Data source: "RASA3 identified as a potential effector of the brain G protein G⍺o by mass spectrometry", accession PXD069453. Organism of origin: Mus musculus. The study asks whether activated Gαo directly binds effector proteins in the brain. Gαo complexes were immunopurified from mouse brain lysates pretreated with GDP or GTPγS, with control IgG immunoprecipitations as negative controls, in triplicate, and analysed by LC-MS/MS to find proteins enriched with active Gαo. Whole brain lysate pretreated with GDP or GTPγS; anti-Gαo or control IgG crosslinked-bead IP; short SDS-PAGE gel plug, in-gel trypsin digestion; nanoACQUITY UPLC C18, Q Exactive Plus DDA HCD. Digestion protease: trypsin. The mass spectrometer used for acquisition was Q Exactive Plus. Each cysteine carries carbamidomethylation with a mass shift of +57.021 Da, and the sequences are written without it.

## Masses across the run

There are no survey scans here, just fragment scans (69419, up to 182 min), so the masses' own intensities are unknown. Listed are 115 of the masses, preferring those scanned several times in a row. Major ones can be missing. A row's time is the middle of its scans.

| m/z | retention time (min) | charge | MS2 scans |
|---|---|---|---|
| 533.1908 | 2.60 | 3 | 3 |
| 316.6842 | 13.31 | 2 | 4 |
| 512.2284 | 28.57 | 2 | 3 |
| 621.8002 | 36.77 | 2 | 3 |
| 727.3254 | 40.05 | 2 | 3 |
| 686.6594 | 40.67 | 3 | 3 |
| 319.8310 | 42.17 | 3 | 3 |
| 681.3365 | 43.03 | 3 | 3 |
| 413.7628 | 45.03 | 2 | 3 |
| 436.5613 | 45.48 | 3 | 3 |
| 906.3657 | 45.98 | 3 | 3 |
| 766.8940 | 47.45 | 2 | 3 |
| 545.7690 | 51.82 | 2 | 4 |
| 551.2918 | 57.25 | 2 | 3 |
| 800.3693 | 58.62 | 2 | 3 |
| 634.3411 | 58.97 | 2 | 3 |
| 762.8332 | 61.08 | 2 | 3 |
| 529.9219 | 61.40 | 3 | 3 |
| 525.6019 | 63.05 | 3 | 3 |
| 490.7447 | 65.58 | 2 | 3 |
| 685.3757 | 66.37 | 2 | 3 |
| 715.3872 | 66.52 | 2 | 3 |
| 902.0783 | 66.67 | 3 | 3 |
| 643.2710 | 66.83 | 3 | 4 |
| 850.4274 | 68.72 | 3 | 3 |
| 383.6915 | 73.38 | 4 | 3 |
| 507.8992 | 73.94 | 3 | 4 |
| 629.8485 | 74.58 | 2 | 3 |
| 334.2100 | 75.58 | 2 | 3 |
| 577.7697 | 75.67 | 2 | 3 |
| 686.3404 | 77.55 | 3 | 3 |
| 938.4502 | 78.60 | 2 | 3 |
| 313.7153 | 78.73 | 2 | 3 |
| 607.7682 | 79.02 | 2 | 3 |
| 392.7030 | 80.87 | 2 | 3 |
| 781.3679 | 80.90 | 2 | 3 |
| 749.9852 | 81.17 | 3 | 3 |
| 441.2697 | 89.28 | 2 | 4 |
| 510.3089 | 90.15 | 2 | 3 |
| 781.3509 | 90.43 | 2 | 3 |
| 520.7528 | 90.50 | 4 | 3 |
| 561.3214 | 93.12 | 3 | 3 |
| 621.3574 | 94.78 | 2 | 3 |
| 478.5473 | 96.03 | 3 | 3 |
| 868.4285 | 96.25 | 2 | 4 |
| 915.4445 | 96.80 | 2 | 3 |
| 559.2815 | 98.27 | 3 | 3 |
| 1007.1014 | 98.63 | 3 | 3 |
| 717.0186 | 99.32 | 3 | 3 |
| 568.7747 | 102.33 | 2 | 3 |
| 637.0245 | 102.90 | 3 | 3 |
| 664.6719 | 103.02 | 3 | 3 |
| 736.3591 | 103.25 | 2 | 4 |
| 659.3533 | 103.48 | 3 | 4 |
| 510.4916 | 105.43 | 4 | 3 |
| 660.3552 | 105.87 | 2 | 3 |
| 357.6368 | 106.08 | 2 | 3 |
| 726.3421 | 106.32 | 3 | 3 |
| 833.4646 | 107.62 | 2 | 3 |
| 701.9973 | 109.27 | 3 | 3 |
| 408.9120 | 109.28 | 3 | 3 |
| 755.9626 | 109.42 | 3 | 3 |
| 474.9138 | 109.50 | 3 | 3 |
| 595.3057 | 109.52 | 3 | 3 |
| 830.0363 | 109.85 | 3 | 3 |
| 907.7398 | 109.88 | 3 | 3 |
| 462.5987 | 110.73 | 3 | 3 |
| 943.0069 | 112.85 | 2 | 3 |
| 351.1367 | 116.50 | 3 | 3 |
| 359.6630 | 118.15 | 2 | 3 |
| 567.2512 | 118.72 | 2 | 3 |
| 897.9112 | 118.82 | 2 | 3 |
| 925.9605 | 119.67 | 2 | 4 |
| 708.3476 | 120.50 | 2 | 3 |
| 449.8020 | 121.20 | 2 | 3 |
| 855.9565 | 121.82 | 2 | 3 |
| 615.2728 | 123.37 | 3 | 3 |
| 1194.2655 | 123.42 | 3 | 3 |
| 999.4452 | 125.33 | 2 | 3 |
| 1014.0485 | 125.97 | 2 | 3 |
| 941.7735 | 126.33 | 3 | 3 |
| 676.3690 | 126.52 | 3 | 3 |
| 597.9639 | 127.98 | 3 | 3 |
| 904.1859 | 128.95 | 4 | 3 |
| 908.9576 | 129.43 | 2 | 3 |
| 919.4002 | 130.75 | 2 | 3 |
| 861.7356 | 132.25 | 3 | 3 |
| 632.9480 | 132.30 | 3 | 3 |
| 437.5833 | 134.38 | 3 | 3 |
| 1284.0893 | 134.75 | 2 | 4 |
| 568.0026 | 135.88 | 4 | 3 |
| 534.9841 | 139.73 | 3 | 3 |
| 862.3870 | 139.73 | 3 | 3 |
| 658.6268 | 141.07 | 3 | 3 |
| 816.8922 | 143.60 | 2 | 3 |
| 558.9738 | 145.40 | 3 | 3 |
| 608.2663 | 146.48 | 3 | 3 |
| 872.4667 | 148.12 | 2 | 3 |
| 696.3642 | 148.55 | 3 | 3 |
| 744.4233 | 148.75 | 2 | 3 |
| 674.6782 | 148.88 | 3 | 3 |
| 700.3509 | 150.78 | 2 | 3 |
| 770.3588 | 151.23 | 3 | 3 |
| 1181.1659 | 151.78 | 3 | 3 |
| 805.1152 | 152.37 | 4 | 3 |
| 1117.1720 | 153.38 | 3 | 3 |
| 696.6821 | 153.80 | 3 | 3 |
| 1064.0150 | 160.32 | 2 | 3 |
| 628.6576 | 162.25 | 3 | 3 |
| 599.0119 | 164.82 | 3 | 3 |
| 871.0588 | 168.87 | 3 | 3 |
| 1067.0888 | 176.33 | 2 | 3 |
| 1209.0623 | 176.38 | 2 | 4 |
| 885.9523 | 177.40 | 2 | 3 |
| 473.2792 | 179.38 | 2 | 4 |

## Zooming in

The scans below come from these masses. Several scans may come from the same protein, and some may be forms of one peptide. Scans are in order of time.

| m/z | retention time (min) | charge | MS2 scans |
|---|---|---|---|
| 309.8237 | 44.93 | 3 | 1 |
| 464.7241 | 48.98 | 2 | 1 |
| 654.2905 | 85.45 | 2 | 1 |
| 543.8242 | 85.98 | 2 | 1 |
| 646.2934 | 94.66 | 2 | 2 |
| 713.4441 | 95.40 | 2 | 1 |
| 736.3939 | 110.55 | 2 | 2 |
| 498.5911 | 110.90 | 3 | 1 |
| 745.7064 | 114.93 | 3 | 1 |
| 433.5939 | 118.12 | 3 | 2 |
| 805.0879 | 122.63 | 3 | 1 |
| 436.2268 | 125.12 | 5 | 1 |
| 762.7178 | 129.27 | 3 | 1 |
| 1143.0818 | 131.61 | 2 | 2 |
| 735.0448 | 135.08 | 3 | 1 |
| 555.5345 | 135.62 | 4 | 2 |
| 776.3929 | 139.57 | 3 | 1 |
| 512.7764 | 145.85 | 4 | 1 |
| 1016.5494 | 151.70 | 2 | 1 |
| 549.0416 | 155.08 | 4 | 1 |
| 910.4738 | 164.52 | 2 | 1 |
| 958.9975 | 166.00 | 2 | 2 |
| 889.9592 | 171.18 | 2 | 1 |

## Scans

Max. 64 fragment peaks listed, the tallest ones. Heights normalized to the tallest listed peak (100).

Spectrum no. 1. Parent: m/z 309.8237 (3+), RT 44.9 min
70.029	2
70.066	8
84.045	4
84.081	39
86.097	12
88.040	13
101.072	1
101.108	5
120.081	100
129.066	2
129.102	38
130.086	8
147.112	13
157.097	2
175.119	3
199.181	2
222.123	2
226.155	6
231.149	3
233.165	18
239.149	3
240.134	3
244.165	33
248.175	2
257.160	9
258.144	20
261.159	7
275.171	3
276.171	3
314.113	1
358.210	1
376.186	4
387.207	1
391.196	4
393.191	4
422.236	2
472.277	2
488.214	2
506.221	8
Peak identities:
| m/z | ion |
|---|---|
| 84.045 | immonium Q-NH3 |
| 84.081 | immonium K-NH3 |
| 88.040 | immonium D |
| 101.072 | immonium Q |
| 101.108 | a1 |
| 120.081 | immonium F |
| 129.102 | y1-H2O |
| 130.086 | y1-NH3 |
| 147.112 | y1 |
| 248.175 | a2 |
| 257.160 | y2-H2O |
| 258.144 | y2-NH3 |
| 275.171 | y2 |
| 276.171 | b2 |
| 391.196 | b3 |
| 422.236 | y3 |
| 488.214 | b4-H2O |
| 506.221 | b4 |
Possible peptides: {"KFDDFQK": "99%"}

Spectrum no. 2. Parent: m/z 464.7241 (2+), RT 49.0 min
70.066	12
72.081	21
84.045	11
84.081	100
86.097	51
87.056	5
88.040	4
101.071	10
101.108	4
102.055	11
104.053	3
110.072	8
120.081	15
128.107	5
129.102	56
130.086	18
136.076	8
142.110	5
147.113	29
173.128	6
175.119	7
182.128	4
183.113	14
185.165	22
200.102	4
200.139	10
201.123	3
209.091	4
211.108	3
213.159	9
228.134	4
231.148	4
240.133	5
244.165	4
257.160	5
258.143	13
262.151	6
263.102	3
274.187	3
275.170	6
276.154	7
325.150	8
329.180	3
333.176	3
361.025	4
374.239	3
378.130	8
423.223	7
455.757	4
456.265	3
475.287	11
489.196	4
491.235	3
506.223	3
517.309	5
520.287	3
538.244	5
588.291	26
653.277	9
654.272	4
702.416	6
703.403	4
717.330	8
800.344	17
Peak identities:
| m/z | ion |
|---|---|
| 84.081 | immonium K-NH3 |
| 88.040 | immonium D |
| 101.108 | a1 |
| 120.081 | immonium F |
| 129.102 | y1-H2O |
| 130.086 | y1-NH3 |
| 147.113 | y1 |
| 258.143 | y2-H2O |
| 276.154 | y2 |
| 423.223 | y3 |
| 489.196 | b4-NH3 |
| 506.223 | b4 |
| 538.244 | y4 |
| 653.277 | y5 |
| 800.344 | y6 |
Possible peptides: {"KFDDFQ[Deamidated]K": "45%"}

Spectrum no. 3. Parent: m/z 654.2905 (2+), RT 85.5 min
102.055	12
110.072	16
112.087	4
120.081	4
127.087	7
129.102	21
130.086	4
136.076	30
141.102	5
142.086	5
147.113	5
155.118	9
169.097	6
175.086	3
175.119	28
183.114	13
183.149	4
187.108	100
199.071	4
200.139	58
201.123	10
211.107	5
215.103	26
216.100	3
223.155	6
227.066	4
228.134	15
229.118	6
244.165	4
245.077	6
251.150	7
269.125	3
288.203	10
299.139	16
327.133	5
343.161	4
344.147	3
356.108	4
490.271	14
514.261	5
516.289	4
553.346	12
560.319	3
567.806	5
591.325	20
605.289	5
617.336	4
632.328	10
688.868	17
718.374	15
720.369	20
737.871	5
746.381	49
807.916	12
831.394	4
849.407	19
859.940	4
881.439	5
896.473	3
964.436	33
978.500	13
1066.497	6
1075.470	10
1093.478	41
Peak identities:
| m/z | ion |
|---|---|
| 102.055 | immonium E |
| 112.087 | immonium R-NH3 |
| 175.119 | y1 |
| 187.108 | a2 |
| 201.123 | internal VE-CO |
| 211.107 | internal VE-H2O |
| 215.103 | b2 |
| 227.066 | internal ED-H2O |
| 229.118 | internal VE |
| 245.077 | internal ED |
| 288.203 | y2 |
| 344.147 | b3 |
| 591.325 | y4 |
| 720.369 | y5 |
| 831.394 | y6-H2O |
| 849.407 | y6 |
| 964.436 | y7 |
| 1075.470 | y8-H2O |
| 1093.478 | y8 |
Possible peptides: {"DVEDEETW[Oxidation]IR": "75%"}

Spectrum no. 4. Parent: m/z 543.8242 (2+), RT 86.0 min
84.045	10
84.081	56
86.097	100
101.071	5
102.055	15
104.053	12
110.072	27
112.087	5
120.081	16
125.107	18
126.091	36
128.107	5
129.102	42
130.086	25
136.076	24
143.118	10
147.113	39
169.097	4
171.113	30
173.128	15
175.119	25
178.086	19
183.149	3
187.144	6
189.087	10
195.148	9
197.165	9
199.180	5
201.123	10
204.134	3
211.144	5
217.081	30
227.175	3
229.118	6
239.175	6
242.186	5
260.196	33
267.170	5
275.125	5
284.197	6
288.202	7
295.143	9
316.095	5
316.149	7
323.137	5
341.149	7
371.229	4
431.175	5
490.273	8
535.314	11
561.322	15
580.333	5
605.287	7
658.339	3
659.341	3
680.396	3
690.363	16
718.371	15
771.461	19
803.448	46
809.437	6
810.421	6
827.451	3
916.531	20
Peak identities:
| m/z | ion |
|---|---|
| 84.045 | immonium E-H2O |
| 84.081 | immonium K-NH3 |
| 86.097 | immonium L/I |
| 102.055 | immonium E |
| 129.102 | y1-H2O |
| 130.086 | y1-NH3 |
| 143.118 | a1 |
| 147.113 | y1 |
| 171.113 | b1 |
| 199.180 | internal LL-CO |
| 227.175 | internal LL |
| 242.186 | y2-H2O |
| 260.196 | y2 |
| 267.170 | b2-NH3 |
| 284.197 | b2 |
| 371.229 | y3-H2O |
| 431.175 | internal EATE |
| 535.314 | prec-NH3(2+) |
| 561.322 | y5 |
| 580.333 | b5-NH3 |
| 680.396 | b6-H2O |
| 690.363 | y6 |
| 803.448 | y7 |
| 809.437 | b7-H2O |
| 810.421 | b7-NH3 |
| 827.451 | b7 |
| 916.531 | y8 |
Possible peptides: {"[Acetyl]-KLLEATELK": "90%"}

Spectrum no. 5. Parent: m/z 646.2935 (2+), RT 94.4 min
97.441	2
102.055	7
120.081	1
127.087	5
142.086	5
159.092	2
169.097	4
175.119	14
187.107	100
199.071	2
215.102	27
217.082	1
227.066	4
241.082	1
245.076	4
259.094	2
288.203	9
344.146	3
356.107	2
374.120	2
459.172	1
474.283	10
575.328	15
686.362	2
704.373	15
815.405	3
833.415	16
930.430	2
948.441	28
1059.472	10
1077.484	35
Peak identities:
| m/z | ion |
|---|---|
| 102.055 | immonium E |
| 159.092 | immonium W |
| 175.119 | y1 |
| 187.107 | a2 |
| 215.102 | b2 |
| 217.082 | internal ED-CO |
| 227.066 | internal ED-H2O |
| 241.082 | internal EE-H2O |
| 245.076 | internal ED |
| 259.094 | internal EE |
| 288.203 | y2 |
| 344.146 | b3 |
| 356.107 | internal EDE-H2O |
| 374.120 | internal EDE |
| 459.172 | b4 |
| 474.283 | y3 |
| 575.328 | y4 |
| 686.362 | y5-H2O |
| 704.373 | y5 |
| 815.405 | y6-H2O |
| 833.415 | y6 |
| 930.430 | y7-H2O |
| 948.441 | y7 |
| 1059.472 | y8-H2O |
| 1077.484 | y8 |
Possible peptides: {"DVEDEETWIR": "99%"}

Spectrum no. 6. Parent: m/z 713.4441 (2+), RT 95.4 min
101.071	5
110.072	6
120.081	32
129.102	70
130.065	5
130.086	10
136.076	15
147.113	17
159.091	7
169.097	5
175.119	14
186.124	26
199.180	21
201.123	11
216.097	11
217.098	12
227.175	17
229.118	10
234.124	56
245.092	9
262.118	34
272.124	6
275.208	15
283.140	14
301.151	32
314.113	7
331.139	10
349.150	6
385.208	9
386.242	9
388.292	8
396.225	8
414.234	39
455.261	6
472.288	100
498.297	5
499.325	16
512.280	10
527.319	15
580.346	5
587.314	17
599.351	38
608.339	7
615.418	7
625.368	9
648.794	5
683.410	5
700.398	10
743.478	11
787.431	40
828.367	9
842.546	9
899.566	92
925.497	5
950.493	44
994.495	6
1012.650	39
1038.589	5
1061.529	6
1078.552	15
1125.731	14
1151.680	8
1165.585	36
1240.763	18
Peak identities:
| m/z | ion |
|---|---|
| 101.071 | immonium Q |
| 129.102 | y1-H2O |
| 130.086 | y1-NH3 |
| 147.113 | y1 |
| 169.097 | b2-NH3 |
| 186.124 | b2 |
| 275.208 | y2 |
| 283.140 | b3-H2O |
| 301.151 | b3 |
| 386.242 | a4 |
| 388.292 | y3 |
| 396.225 | b4-H2O |
| 414.234 | b4 |
| 455.261 | internal VQNL |
| 499.325 | a5 |
| 527.319 | b5 |
| 615.418 | y5 |
| 683.410 | b7 |
| 743.478 | y6 |
| 842.546 | y7 |
| 899.566 | y8 |
| 1012.650 | y9 |
| 1038.589 | b10 |
| 1125.731 | y10 |
| 1151.680 | b11 |
| 1240.763 | y11 |
Possible peptides: {"GKDLIGVQNLLKK": "99%"}
Probably mixed in: NFSQYSIDPVTR, 2+, precursor 713.85. Ions: y1 175.119, b2 262.118, b3 349.150, y4 472.288, y5 587.314, y6 700.398, y7 787.431, y8 950.493, y9 1078.552, y10 1165.585

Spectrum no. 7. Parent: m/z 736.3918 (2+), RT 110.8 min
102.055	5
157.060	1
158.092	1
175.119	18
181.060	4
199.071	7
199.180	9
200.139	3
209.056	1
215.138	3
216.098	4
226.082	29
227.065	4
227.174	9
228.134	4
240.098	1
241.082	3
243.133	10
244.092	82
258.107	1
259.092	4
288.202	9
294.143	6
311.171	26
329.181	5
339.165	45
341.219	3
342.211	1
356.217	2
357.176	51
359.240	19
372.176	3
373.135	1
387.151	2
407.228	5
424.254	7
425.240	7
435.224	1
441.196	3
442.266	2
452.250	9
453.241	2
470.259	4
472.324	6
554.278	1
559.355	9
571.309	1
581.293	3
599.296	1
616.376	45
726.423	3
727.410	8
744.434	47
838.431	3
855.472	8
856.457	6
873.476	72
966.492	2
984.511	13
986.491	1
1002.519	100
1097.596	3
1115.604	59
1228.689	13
Peak identities:
| m/z | ion |
|---|---|
| 102.055 | a1 |
| 158.092 | y1-NH3 |
| 175.119 | y1 |
| 199.180 | internal LL-CO |
| 200.139 | internal NL-CO |
| 215.138 | internal LE-CO |
| 216.098 | a2 |
| 226.082 | b2-H2O |
| 227.065 | b2-NH3 |
| 227.174 | internal LL |
| 228.134 | internal NL |
| 240.098 | internal EQ-H2O |
| 241.082 | internal EE-H2O |
| 243.133 | internal LE |
| 244.092 | b2 |
| 258.107 | internal EQ |
| 259.092 | internal EE |
| 288.202 | y2 |
| 329.181 | a3 |
| 339.165 | b3-H2O |
| 341.219 | internal NLL |
| 342.211 | y3-NH3 |
| 356.217 | internal LLE |
| 357.176 | b3 |
| 359.240 | y3 |
| 372.176 | internal LEE |
| 387.151 | internal EEQ |
| 442.266 | a4 |
| 452.250 | b4-H2O |
| 470.259 | b4 |
| 472.324 | y4 |
| 559.355 | y5 |
| 571.309 | a5 |
| 581.293 | b5-H2O |
| 599.296 | b5 |
| 616.376 | y6 |
| 726.423 | y7-H2O |
| 727.410 | y7-NH3 |
| 744.434 | y7 |
| 855.472 | y8-H2O |
| 856.457 | y8-NH3 |
| 873.476 | y8 |
| 984.511 | y9-H2O |
| 1002.519 | y9 |
| 1097.596 | y10-H2O |
| 1115.604 | y10 |
| 1228.689 | y11 |
Possible peptides: {"ENLLEEQGSIALR": "99%"}

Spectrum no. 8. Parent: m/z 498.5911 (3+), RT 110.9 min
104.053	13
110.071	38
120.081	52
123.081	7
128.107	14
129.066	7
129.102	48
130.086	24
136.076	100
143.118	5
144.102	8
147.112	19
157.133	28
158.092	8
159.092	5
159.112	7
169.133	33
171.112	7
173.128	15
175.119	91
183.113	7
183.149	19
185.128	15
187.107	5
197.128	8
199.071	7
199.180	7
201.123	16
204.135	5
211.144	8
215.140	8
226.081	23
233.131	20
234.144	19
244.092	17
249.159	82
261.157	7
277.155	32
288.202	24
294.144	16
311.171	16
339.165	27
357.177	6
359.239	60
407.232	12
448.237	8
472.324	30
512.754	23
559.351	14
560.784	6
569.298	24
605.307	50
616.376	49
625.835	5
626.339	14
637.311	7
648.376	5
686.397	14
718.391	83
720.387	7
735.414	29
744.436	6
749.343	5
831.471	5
Relative to scan 7, this peptide measures about 21.98 Da heavier. The peaks in common include that scan's b3, y1, y2, y3, y4, y5, y6 and y7.
Peak identities:
| m/z | ion |
|---|---|
| 158.092 | y1-NH3 |
| 175.119 | y1 |
| 226.081 | b2-H2O |
| 244.092 | b2 |
| 288.202 | y2 |
| 339.165 | b3-H2O |
| 357.177 | b3 |
| 359.239 | y3 |
| 448.237 | y8(2+) |
| 472.324 | y4 |
| 512.754 | y9(2+) |
| 559.351 | y5 |
| 560.784 | y10-NH3(2+) |
| 569.298 | y10(2+) |
| 616.376 | y6 |
| 625.835 | y11(2+) |
| 744.436 | y7 |
Possible peptides: {"ENLLEEQGSIALR with a sodium ion in place of a proton (+21.982 Da) (unlocalised)": "90%"}

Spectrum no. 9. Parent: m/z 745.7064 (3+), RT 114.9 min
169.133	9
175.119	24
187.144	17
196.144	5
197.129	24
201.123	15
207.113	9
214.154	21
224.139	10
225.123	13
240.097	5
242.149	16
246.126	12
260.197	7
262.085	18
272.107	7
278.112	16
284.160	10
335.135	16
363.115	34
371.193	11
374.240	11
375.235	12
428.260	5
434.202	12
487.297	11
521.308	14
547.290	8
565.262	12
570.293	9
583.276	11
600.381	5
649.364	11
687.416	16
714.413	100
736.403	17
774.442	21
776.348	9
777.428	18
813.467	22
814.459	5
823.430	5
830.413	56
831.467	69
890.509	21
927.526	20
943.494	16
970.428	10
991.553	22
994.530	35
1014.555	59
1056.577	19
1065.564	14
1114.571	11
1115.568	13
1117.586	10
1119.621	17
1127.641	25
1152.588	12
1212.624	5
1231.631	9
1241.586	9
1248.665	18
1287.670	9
Peak identities:
| m/z | ion |
|---|---|
| 175.119 | y1 |
| 487.297 | y4 |
| 600.381 | y5 |
| 687.416 | y6 |
| 774.442 | y7 |
| 813.467 | y8-H2O |
| 831.467 | y8 |
| 970.428 | b8 |
| 994.530 | y9 |
| 1065.564 | y10 |
| 1152.588 | y11 |
| 1241.586 | b11 |
| 1248.665 | y12-NH3 |
Possible peptides: {"[Acetyl]-KHEALM[Oxidation]SDLSAYGSSIQALR": "65%", "K[Acetyl]HEALM[Oxidation]SDLSAYGSSIQALR": "5%"}

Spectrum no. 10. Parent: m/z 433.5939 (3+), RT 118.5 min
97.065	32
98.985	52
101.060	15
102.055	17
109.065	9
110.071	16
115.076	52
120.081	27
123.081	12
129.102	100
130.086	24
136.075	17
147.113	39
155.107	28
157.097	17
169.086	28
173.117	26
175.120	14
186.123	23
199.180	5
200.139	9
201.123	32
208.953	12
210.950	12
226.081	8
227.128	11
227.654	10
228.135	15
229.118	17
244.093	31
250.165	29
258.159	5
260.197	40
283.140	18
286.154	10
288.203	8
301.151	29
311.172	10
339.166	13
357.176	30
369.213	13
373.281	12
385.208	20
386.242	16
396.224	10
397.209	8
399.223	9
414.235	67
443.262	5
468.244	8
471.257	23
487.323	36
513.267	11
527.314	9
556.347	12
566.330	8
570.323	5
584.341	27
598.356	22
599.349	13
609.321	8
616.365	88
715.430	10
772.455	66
Relative to scan 6, this peptide measures about 127.11 Da lighter. Recurring here: scan 6's b2, b3, b4, b5 and y1. Moved by the same mass: scan 6's y6 to 616.365 (y5 here), y7 to 715.430 (y6 here), y8 to 772.455 (y7 here).
Peak identities:
| m/z | ion |
|---|---|
| 129.102 | y1-H2O |
| 130.086 | y1-NH3 |
| 147.113 | y1 |
| 186.123 | b2 |
| 260.197 | y2 |
| 283.140 | b3-H2O |
| 301.151 | b3 |
| 357.176 | internal Q[Deamidated]NL |
| 373.281 | y3 |
| 386.242 | a4 |
| 396.224 | b4-H2O |
| 397.209 | b4-NH3 |
| 399.223 | internal DLIG |
| 414.235 | b4 |
| 487.323 | y4 |
| 527.314 | b5 |
| 556.347 | a6 |
| 566.330 | b6-H2O |
| 584.341 | b6 |
| 616.365 | y5 |
| 715.430 | y6 |
| 772.455 | y7 |
Possible peptides: {"GKDLIGVQ[Deamidated]NLLK": "90%", "GKDLIGVQN[Deamidated]LLK": "5%"}

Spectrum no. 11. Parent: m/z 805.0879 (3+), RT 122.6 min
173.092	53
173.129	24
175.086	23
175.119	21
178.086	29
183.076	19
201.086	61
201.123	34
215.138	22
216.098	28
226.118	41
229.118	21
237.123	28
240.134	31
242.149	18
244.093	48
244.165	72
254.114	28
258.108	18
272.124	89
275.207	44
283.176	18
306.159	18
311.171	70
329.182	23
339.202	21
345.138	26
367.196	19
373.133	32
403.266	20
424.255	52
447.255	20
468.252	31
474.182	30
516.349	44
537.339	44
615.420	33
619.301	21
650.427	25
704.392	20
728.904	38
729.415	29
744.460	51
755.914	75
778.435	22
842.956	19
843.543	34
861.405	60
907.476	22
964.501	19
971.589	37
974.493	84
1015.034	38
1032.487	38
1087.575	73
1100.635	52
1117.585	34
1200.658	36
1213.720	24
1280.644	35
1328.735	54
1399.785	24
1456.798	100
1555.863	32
Peak identities:
| m/z | ion |
|---|---|
| 173.092 | a2 |
| 183.076 | b2-H2O |
| 201.086 | b2 |
| 201.123 | internal EV-CO |
| 215.138 | internal LT |
| 216.098 | internal TN |
| 229.118 | internal EV |
| 242.149 | internal LQ |
| 244.093 | internal NE |
| 254.114 | b3-H2O |
| 258.108 | internal EQ |
| 272.124 | b3 |
| 275.207 | y2 |
| 311.171 | internal LTN-H2O |
| 329.182 | internal LTN |
| 345.138 | internal TNE |
| 367.196 | b4-H2O |
| 373.133 | internal NEE |
| 403.266 | y3 |
| 474.182 | internal TNEE |
| 516.349 | y4 |
| 615.420 | y5 |
| 728.904 | y13(2+) |
| 744.460 | y6 |
| 778.435 | y14(2+) |
| 842.956 | y15(2+) |
| 907.476 | y16(2+) |
| 964.501 | y17(2+) |
| 971.589 | y8 |
| 1015.034 | y18(2+) |
| 1100.635 | y9 |
| 1213.720 | y10 |
| 1328.735 | y11 |
| 1399.785 | y12 |
| 1456.798 | y13 |
| 1555.863 | y14 |
Possible peptides: {"EAALTNEEVGADLEQVEVLQKK": "99%"}

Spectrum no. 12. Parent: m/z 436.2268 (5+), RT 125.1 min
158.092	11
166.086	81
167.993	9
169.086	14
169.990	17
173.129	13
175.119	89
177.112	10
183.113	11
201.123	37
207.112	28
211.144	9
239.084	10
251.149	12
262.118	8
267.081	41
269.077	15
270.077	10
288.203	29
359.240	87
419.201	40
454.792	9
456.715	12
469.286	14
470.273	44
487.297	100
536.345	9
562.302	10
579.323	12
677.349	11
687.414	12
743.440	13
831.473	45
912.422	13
Peak identities:
| m/z | ion |
|---|---|
| 158.092 | y1-NH3 |
| 173.129 | internal LS-CO |
| 175.119 | y1 |
| 183.113 | internal LS-H2O |
| 201.123 | internal LS |
| 288.203 | y2 |
| 359.240 | y3 |
| 456.715 | b8(2+) |
| 469.286 | y4-H2O |
| 470.273 | y4-NH3 |
| 487.297 | y4 |
| 562.302 | b5-NH3 |
| 579.323 | b5 |
| 687.414 | y6 |
| 831.473 | y8 |
| 912.422 | b8 |
Possible peptides: {"KHEALMSDLSAYGSSIQALR": "90%"}

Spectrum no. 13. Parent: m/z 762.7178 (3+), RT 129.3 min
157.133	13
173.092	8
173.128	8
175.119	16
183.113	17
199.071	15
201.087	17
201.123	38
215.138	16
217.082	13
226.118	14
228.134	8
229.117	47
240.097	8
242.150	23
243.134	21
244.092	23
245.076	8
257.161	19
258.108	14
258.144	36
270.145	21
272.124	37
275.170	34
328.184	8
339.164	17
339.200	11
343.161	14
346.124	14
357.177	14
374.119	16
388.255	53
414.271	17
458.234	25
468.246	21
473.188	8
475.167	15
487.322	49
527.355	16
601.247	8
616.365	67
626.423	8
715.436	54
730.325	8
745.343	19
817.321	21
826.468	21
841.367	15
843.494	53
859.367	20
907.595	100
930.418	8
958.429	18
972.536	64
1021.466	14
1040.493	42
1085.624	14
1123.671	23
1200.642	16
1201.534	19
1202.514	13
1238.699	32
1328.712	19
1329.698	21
Peak identities:
| m/z | ion |
|---|---|
| 173.092 | a2 |
| 199.071 | internal TN[Deamidated]-H2O |
| 201.087 | b2 |
| 201.123 | internal EV-CO |
| 215.138 | internal LT |
| 217.082 | internal TN[Deamidated] |
| 228.134 | internal QV |
| 229.117 | internal EV |
| 240.097 | internal EQ-H2O |
| 242.150 | internal LQ |
| 243.134 | internal LE |
| 244.092 | internal GAD |
| 245.076 | internal N[Deamidated]E |
| 257.161 | y2-H2O |
| 258.108 | internal EQ |
| 258.144 | y2-NH3 |
| 272.124 | b3 |
| 275.170 | y2 |
| 328.184 | internal VEV |
| 339.164 | internal EQV-H2O |
| 343.161 | internal VGAD |
| 346.124 | internal TN[Deamidated]E |
| 357.177 | internal EQV |
| 374.119 | internal N[Deamidated]EE |
| 388.255 | y3 |
| 468.246 | b5-H2O |
| 473.188 | internal N[Deamidated]EEV |
| 475.167 | internal TN[Deamidated]EE |
| 487.322 | y4 |
| 616.365 | y5 |
| 715.436 | y6 |
| 730.325 | b7 |
| 826.468 | y7-NH3 |
| 841.367 | b8-H2O |
| 843.494 | y7 |
| 859.367 | b8 |
| 958.429 | b9 |
| 972.536 | y8 |
| 1085.624 | y9 |
| 1200.642 | y10 |
| 1201.534 | b12 |
| 1328.712 | y12 |
Possible peptides: {"EAALTN[Deamidated]EEVGADLEQVEVLQK": "95%"}

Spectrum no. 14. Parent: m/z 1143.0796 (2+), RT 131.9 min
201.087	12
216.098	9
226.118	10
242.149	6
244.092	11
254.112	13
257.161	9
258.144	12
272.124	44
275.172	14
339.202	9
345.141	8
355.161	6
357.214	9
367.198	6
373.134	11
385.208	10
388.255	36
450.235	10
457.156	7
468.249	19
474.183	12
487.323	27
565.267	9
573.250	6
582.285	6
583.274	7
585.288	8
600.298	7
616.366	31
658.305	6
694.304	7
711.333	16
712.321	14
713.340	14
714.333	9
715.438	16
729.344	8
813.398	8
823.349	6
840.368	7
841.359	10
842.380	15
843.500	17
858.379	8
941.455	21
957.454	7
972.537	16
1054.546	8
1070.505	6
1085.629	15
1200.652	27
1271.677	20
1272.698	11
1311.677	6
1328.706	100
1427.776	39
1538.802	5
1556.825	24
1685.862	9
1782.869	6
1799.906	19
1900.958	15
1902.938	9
Against scan 13, this peptide measures about 0.99 Da lighter. Recurring here: scan 13's y4, y5, y6, y7, y8, y9, y10 and y12. Moved by the same mass: that scan's b7 to 729.344, b8 to 858.379, b9 to 957.454.
Peak identities:
| m/z | ion |
|---|---|
| 201.087 | b2 |
| 216.098 | internal TN |
| 242.149 | internal LQ |
| 244.092 | internal NE |
| 254.112 | b3-H2O |
| 257.161 | y2-H2O |
| 258.144 | y2-NH3 |
| 272.124 | b3 |
| 275.172 | y2 |
| 345.141 | internal TNE |
| 357.214 | a4 |
| 367.198 | b4-H2O |
| 373.134 | internal NEE |
| 385.208 | b4 |
| 388.255 | y3 |
| 468.249 | b5-H2O |
| 474.183 | internal TNEE |
| 487.323 | y4 |
| 582.285 | b6-H2O |
| 583.274 | b6-NH3 |
| 600.298 | b6 |
| 616.366 | y5 |
| 711.333 | b7-H2O |
| 712.321 | b7-NH3 |
| 715.438 | y6 |
| 729.344 | b7 |
| 840.368 | b8-H2O |
| 841.359 | b8-NH3 |
| 843.500 | y7 |
| 858.379 | b8 |
| 957.454 | b9 |
| 972.537 | y8 |
| 1085.629 | y9 |
| 1200.652 | y10 |
| 1271.677 | y11 |
| 1311.677 | y12-NH3 |
| 1328.706 | y12 |
| 1427.776 | y13 |
| 1538.802 | y14-H2O |
| 1556.825 | y14 |
| 1685.862 | y15 |
| 1782.869 | y16-NH3 |
| 1799.906 | y16 |
| 1900.958 | y17 |
Possible peptides: {"EAALTNEEVGADLEQVEVLQK": "99%"}

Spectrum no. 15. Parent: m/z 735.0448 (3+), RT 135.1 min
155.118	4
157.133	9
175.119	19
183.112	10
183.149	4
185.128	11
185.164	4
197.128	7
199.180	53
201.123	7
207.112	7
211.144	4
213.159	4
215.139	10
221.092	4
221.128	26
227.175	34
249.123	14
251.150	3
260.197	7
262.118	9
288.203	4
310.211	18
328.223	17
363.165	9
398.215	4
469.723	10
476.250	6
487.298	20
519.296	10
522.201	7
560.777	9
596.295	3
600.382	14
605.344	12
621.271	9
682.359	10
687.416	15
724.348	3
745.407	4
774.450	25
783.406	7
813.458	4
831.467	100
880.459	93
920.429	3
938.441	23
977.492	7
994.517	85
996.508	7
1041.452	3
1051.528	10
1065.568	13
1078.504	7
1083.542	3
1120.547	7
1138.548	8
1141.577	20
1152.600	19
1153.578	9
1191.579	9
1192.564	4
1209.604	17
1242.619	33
Compared with scan 12, the neutral mass is about 26.01 Da heavier. Recurring here: that scan's y1, y2, y4, y6 and y8. Moved by the same mass, divided by the ion's charge: scan 12's b5 to 605.344, b8 to 938.441, b8(2+) to 469.723.
Peak identities:
| m/z | ion |
|---|---|
| 155.118 | b1 |
| 157.133 | internal AL-CO |
| 175.119 | y1 |
| 183.112 | internal LS-H2O |
| 185.128 | internal AL |
| 201.123 | internal LS |
| 221.092 | internal YG |
| 288.203 | y2 |
| 469.723 | b8(2+) |
| 487.298 | y4 |
| 560.777 | b10-H2O(2+) |
| 596.295 | b11-H2O(2+) |
| 600.382 | y5 |
| 605.344 | b5 |
| 687.416 | y6 |
| 774.450 | y7 |
| 813.458 | y8-H2O |
| 831.467 | y8 |
| 920.429 | b8-H2O |
| 938.441 | b8 |
| 977.492 | y9-NH3 |
| 994.517 | y9 |
| 1051.528 | b9 |
| 1065.568 | y10 |
| 1120.547 | b10-H2O |
| 1138.548 | b10 |
| 1152.600 | y11 |
| 1191.579 | b11-H2O |
| 1192.564 | b11-NH3 |
| 1209.604 | b11 |
Possible peptides: {"[Delta:H(2)C(2)]-KHEALMSDLSAYGSSIQALR": "85%"}

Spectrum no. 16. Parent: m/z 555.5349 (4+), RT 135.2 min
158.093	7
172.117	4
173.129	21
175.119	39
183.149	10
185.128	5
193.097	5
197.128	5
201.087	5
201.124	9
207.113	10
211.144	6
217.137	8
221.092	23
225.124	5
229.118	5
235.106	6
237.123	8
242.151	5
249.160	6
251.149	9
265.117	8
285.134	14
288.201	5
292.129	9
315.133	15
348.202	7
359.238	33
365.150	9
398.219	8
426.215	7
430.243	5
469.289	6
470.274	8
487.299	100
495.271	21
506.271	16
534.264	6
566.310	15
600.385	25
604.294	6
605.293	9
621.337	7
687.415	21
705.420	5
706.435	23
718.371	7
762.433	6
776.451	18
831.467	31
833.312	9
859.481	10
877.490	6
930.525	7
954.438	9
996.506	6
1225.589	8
Relative to scan 12, this peptide measures about 42.01 Da heavier. The peaks in common include scan 12's y1, y2, y3, y4, y6 and y8. Moved by the same mass: scan 12's b5 to 621.337, b8 to 954.438.
Peak identities:
| m/z | ion |
|---|---|
| 158.093 | y1-NH3 |
| 173.129 | internal LS-CO |
| 175.119 | y1 |
| 185.128 | internal AL |
| 193.097 | internal YG-CO |
| 201.087 | internal EA |
| 201.124 | internal LS |
| 207.113 | internal AY-CO |
| 221.092 | internal YG |
| 229.118 | internal DL |
| 235.106 | internal AY |
| 242.151 | internal IQ |
| 288.201 | y2 |
| 292.129 | internal AYG |
| 359.238 | y3 |
| 469.289 | y4-H2O |
| 470.274 | y4-NH3 |
| 487.299 | y4 |
| 534.264 | b9(2+) |
| 600.385 | y5 |
| 604.294 | b11-H2O(2+) |
| 621.337 | b5 |
| 687.415 | y6 |
| 831.467 | y8 |
| 954.438 | b8 |
| 1225.589 | b11 |
Possible peptides: {"[Acetyl]-KHEALMSDLSAYGSSIQALR": "80%"}

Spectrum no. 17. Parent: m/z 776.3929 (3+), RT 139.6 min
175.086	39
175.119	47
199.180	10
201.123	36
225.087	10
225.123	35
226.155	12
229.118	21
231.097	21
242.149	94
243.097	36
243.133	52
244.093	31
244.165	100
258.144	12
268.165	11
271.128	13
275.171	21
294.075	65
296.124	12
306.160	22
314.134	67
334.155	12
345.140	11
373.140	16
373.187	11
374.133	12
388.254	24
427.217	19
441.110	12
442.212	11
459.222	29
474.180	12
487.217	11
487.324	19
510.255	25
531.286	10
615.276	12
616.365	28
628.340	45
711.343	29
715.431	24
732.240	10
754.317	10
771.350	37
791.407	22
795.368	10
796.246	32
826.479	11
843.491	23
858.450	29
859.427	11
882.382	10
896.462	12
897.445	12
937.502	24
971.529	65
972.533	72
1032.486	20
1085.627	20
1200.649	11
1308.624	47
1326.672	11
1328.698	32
Relative to scan 14, the neutral mass is about 42.01 Da heavier. Recurring here: scan 14's y4, y5, y6, y7, y8, y9, y10 and y12. Shifted by that mass: scan 14's b2 to 243.097, b3 to 314.134, b4 to 427.217, b7 to 771.350.
Peak identities:
| m/z | ion |
|---|---|
| 225.087 | b2-H2O |
| 243.097 | b2 |
| 244.093 | internal GAD |
| 244.165 | y4(2+) |
| 258.144 | y2-NH3 |
| 275.171 | y2 |
| 296.124 | b3-H2O |
| 314.134 | b3 |
| 345.140 | internal TNE |
| 388.254 | y3 |
| 427.217 | b4 |
| 474.180 | internal TNEE |
| 487.324 | y4 |
| 510.255 | b5-H2O |
| 616.365 | y5 |
| 715.431 | y6 |
| 754.317 | b7-NH3 |
| 771.350 | b7 |
| 843.491 | y7 |
| 882.382 | b8-H2O |
| 972.533 | y8 |
| 1085.627 | y9 |
| 1200.649 | y10 |
| 1328.698 | y12 |
Possible peptides: {"[Acetyl]-EAALTNEEVGADLEQVEVLQK": "90%"}

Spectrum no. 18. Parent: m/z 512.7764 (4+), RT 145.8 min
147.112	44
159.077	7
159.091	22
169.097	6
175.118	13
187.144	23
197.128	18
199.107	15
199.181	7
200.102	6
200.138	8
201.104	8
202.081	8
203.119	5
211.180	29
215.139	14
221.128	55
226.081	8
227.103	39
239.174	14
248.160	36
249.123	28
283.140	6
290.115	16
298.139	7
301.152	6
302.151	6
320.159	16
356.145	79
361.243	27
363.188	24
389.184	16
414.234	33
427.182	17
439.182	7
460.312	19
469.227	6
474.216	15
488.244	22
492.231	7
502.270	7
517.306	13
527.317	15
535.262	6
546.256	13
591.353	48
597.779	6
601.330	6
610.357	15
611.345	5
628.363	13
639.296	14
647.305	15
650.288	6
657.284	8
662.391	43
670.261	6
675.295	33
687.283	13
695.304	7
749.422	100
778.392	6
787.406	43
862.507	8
Peak identities:
| m/z | ion |
|---|---|
| 147.112 | y1 |
| 159.091 | immonium W |
| 169.097 | b2-NH3 |
| 199.107 | b4-NH3(2+) |
| 283.140 | b3-H2O |
| 301.152 | b3 |
| 414.234 | b4 |
| 488.244 | y7-H2O(2+) |
| 527.317 | b5 |
| 535.262 | y3 |
| 597.779 | y9(2+) |
| 610.357 | b6-H2O |
| 611.345 | b6-NH3 |
| 628.363 | b6 |
| 650.288 | y4 |
| 778.392 | y5 |
Possible peptides: {"KGDILTLLNSTNKDW[Oxidation]WK": "35%", "KGDILTLLNSTNKDWW[Oxidation]K": "35%"}

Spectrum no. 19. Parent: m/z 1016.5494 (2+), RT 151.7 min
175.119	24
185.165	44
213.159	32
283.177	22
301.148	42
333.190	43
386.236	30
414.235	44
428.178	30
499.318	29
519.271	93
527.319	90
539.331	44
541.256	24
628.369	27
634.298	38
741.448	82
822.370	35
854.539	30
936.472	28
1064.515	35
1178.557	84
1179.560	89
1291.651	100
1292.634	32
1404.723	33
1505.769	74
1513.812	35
Peak identities:
| m/z | ion |
|---|---|
| 301.148 | b3 |
| 333.190 | y2 |
| 414.235 | b4 |
| 519.271 | y3 |
| 527.319 | b5 |
| 628.369 | b6 |
| 634.298 | y4 |
| 741.448 | b7 |
| 854.539 | b8 |
| 1064.515 | y8 |
| 1178.557 | y9 |
| 1179.560 | y9 iso1 |
| 1291.651 | y10 |
| 1404.723 | y11 |
| 1505.769 | y12 |
| 1513.812 | b14 |
Possible peptides: {"KGDILTLLNSTNKDWWK": "99%"}

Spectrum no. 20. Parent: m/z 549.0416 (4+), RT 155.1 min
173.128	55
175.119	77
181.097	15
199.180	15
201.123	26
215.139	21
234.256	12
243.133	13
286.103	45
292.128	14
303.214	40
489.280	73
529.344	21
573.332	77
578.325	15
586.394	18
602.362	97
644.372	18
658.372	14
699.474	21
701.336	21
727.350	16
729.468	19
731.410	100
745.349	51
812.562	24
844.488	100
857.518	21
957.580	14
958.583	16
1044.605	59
Peak identities:
| m/z | ion |
|---|---|
| 173.128 | internal SL-CO |
| 175.119 | y1 |
| 201.123 | internal SL |
| 215.139 | internal EL-CO |
| 243.133 | internal EL |
| 292.128 | internal YQ |
| 303.214 | y2 |
| 489.280 | y4 |
| 578.325 | y10-NH3(2+) |
| 602.362 | y5 |
| 727.350 | b6-H2O |
| 731.410 | y6 |
| 745.349 | b6 |
| 844.488 | y7 |
| 957.580 | y8 |
| 958.583 | y8 iso1 |
| 1044.605 | y9 |
Possible peptides: {"MKQVEELYQSLLELGEKR": "90%"}

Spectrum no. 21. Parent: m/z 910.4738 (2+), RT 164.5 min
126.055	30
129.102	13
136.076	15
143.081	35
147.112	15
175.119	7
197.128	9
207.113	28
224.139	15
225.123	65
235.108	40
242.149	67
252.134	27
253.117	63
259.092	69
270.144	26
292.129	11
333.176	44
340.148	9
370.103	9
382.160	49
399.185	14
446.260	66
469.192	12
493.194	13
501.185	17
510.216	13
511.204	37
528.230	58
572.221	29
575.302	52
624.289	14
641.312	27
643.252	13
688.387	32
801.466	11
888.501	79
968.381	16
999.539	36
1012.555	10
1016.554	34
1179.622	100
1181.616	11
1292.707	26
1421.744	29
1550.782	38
Peak identities: none made
Possible peptides: none found

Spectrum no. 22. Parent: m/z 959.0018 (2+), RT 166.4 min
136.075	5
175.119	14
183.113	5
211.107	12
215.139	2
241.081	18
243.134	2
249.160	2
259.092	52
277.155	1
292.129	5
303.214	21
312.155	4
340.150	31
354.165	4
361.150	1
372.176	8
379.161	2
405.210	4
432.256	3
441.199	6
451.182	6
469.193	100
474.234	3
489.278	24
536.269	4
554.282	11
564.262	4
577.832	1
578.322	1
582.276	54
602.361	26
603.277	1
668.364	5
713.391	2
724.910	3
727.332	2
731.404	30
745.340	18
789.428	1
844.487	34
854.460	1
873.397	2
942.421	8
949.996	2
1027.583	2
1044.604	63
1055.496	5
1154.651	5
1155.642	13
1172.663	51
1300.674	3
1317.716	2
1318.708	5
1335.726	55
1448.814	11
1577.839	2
Compared with scan 20, this peptide measures about 276.15 Da lighter. The peaks in common include that scan's y1, y2, y4, y5, y6, y7 and y9. Shifted by that mass: that scan's b6 to 469.193 (b4 here).
Peak identities:
| m/z | ion |
|---|---|
| 136.075 | immonium Y |
| 175.119 | y1 |
| 183.113 | a2 |
| 211.107 | b2 |
| 215.139 | internal EL-CO |
| 241.081 | internal EE-H2O |
| 243.134 | internal EL |
| 249.160 | internal LY-CO |
| 259.092 | internal EE |
| 277.155 | internal LY |
| 292.129 | internal YQ |
| 303.214 | y2 |
| 312.155 | a3 |
| 340.150 | b3 |
| 354.165 | internal EEL-H2O |
| 361.150 | internal YQS-H2O |
| 372.176 | internal EEL |
| 379.161 | internal YQS |
| 405.210 | internal LYQ |
| 432.256 | y3 |
| 441.199 | a4 |
| 451.182 | b4-H2O |
| 469.193 | b4 |
| 489.278 | y4 |
| 554.282 | a5 |
| 564.262 | b5-H2O |
| 577.832 | y10-H2O(2+) |
| 578.322 | y10-NH3(2+) |
| 582.276 | b5 |
| 602.361 | y5 |
| 668.364 | y11(2+) |
| 713.391 | y6-H2O |
| 724.910 | y12(2+) |
| 727.332 | b6-H2O |
| 731.404 | y6 |
| 745.340 | b6 |
| 789.428 | y13(2+) |
| 844.487 | y7 |
| 873.397 | b7 |
| 942.421 | b8-H2O |
| 949.996 | prec-H2O(2+) |
| 1027.583 | y9-NH3 |
| 1044.604 | y9 |
| 1055.496 | b9-H2O |
| 1154.651 | y10-H2O |
| 1155.642 | y10-NH3 |
| 1172.663 | y10 |
| 1317.716 | y11-H2O |
| 1318.708 | y11-NH3 |
| 1335.726 | y11 |
| 1448.814 | y12 |
| 1577.839 | y13 |
Possible peptides: {"[Gln->pyro-Glu]-QVEELYQSLLELGEKR": "99%"}

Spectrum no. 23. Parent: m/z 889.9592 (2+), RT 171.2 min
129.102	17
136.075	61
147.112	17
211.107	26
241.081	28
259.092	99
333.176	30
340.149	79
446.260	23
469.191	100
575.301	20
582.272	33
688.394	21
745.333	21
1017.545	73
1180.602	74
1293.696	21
Peak identities:
| m/z | ion |
|---|---|
| 129.102 | y1-H2O |
| 136.075 | immonium Y |
| 147.112 | y1 |
| 211.107 | b2-NH3 |
| 241.081 | internal EE-H2O |
| 259.092 | internal EE |
| 333.176 | y3 |
| 340.149 | b3-NH3 |
| 446.260 | y4 |
| 469.191 | b4-NH3 |
| 575.301 | y5 |
| 582.272 | b5-NH3 |
| 688.394 | y6 |
| 745.333 | b6-NH3 |
| 1017.545 | y9 |
| 1180.602 | y10 |
| 1293.696 | y11 |
Possible peptides: {"QVEELYQ[Deamidated]SLLELGEK": "95%"}

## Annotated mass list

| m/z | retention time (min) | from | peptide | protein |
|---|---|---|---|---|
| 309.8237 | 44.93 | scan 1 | KFDDFQK | Sptan1 |
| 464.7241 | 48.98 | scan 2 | KFDDFQ[Deamidated]K (only a guess) | Sptan1, if the peptide is right |
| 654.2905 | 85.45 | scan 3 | DVEDEETW[Oxidation]IR (uncertain) | Sptan1, if the peptide is right |
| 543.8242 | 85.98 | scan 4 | [Acetyl]-KLLEATELK | Sptan1 |
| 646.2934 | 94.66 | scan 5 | DVEDEETWIR | Sptan1 |
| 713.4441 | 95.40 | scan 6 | GKDLIGVQNLLKK | Sptan1 |
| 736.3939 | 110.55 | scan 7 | ENLLEEQGSIALR | Sptan1 |
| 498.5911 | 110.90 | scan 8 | ENLLEEQGSIALR + a sodium ion in place of a proton (+21.982 Da) (site open) | Sptan1 |
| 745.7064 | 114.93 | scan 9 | [Acetyl]-KHEALM[Oxidation]SDLSAYGSSIQALR (uncertain) | Sptan1, if the peptide is right |
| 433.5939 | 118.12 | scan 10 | GKDLIGVQ[Deamidated]NLLK (site uncertain) | Sptan1 |
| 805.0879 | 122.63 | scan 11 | EAALTNEEVGADLEQVEVLQKK | Sptan1 |
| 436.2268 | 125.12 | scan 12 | KHEALMSDLSAYGSSIQALR | Sptan1 |
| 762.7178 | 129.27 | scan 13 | EAALTN[Deamidated]EEVGADLEQVEVLQK | Sptan1 |
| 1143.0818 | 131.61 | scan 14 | EAALTNEEVGADLEQVEVLQK | Sptan1 |
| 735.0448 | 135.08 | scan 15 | [Delta:H(2)C(2)]-KHEALMSDLSAYGSSIQALR | Sptan1 |
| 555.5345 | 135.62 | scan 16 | [Acetyl]-KHEALMSDLSAYGSSIQALR (uncertain) | Sptan1, if the peptide is right |
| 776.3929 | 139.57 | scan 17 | [Acetyl]-EAALTNEEVGADLEQVEVLQK | Sptan1 |
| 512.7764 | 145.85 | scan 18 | KGDILTLLNSTNKDW[Oxidation]WK (only a guess) | Sptan1, if the peptide is right |
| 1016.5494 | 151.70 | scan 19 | KGDILTLLNSTNKDWWK | Sptan1 |
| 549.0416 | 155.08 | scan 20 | MKQVEELYQSLLELGEKR | Sptan1 |
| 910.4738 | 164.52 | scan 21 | unlabelled | - |
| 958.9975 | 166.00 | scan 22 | [Gln->pyro-Glu]-QVEELYQSLLELGEKR | Sptan1 |
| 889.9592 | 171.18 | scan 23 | QVEELYQ[Deamidated]SLLELGEK | Sptan1 |

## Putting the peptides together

- Scans 1, 4, 5, 6, 7, 8, 10, 11, 12, 13, 14, 15, 17, 19, 20, 22 and 23: 13 peptides of Spectrin alpha chain, non-erythrocytic 1 (Sptan1, P16546). These scans cover residues 662-670, 792-801, 813-825, 931-950, 990-1006, 1033-1045, 1066-1083 and 1111-1138 of its 2472 residues. Scans 2, 3, 9, 16 and 18 may belong here too.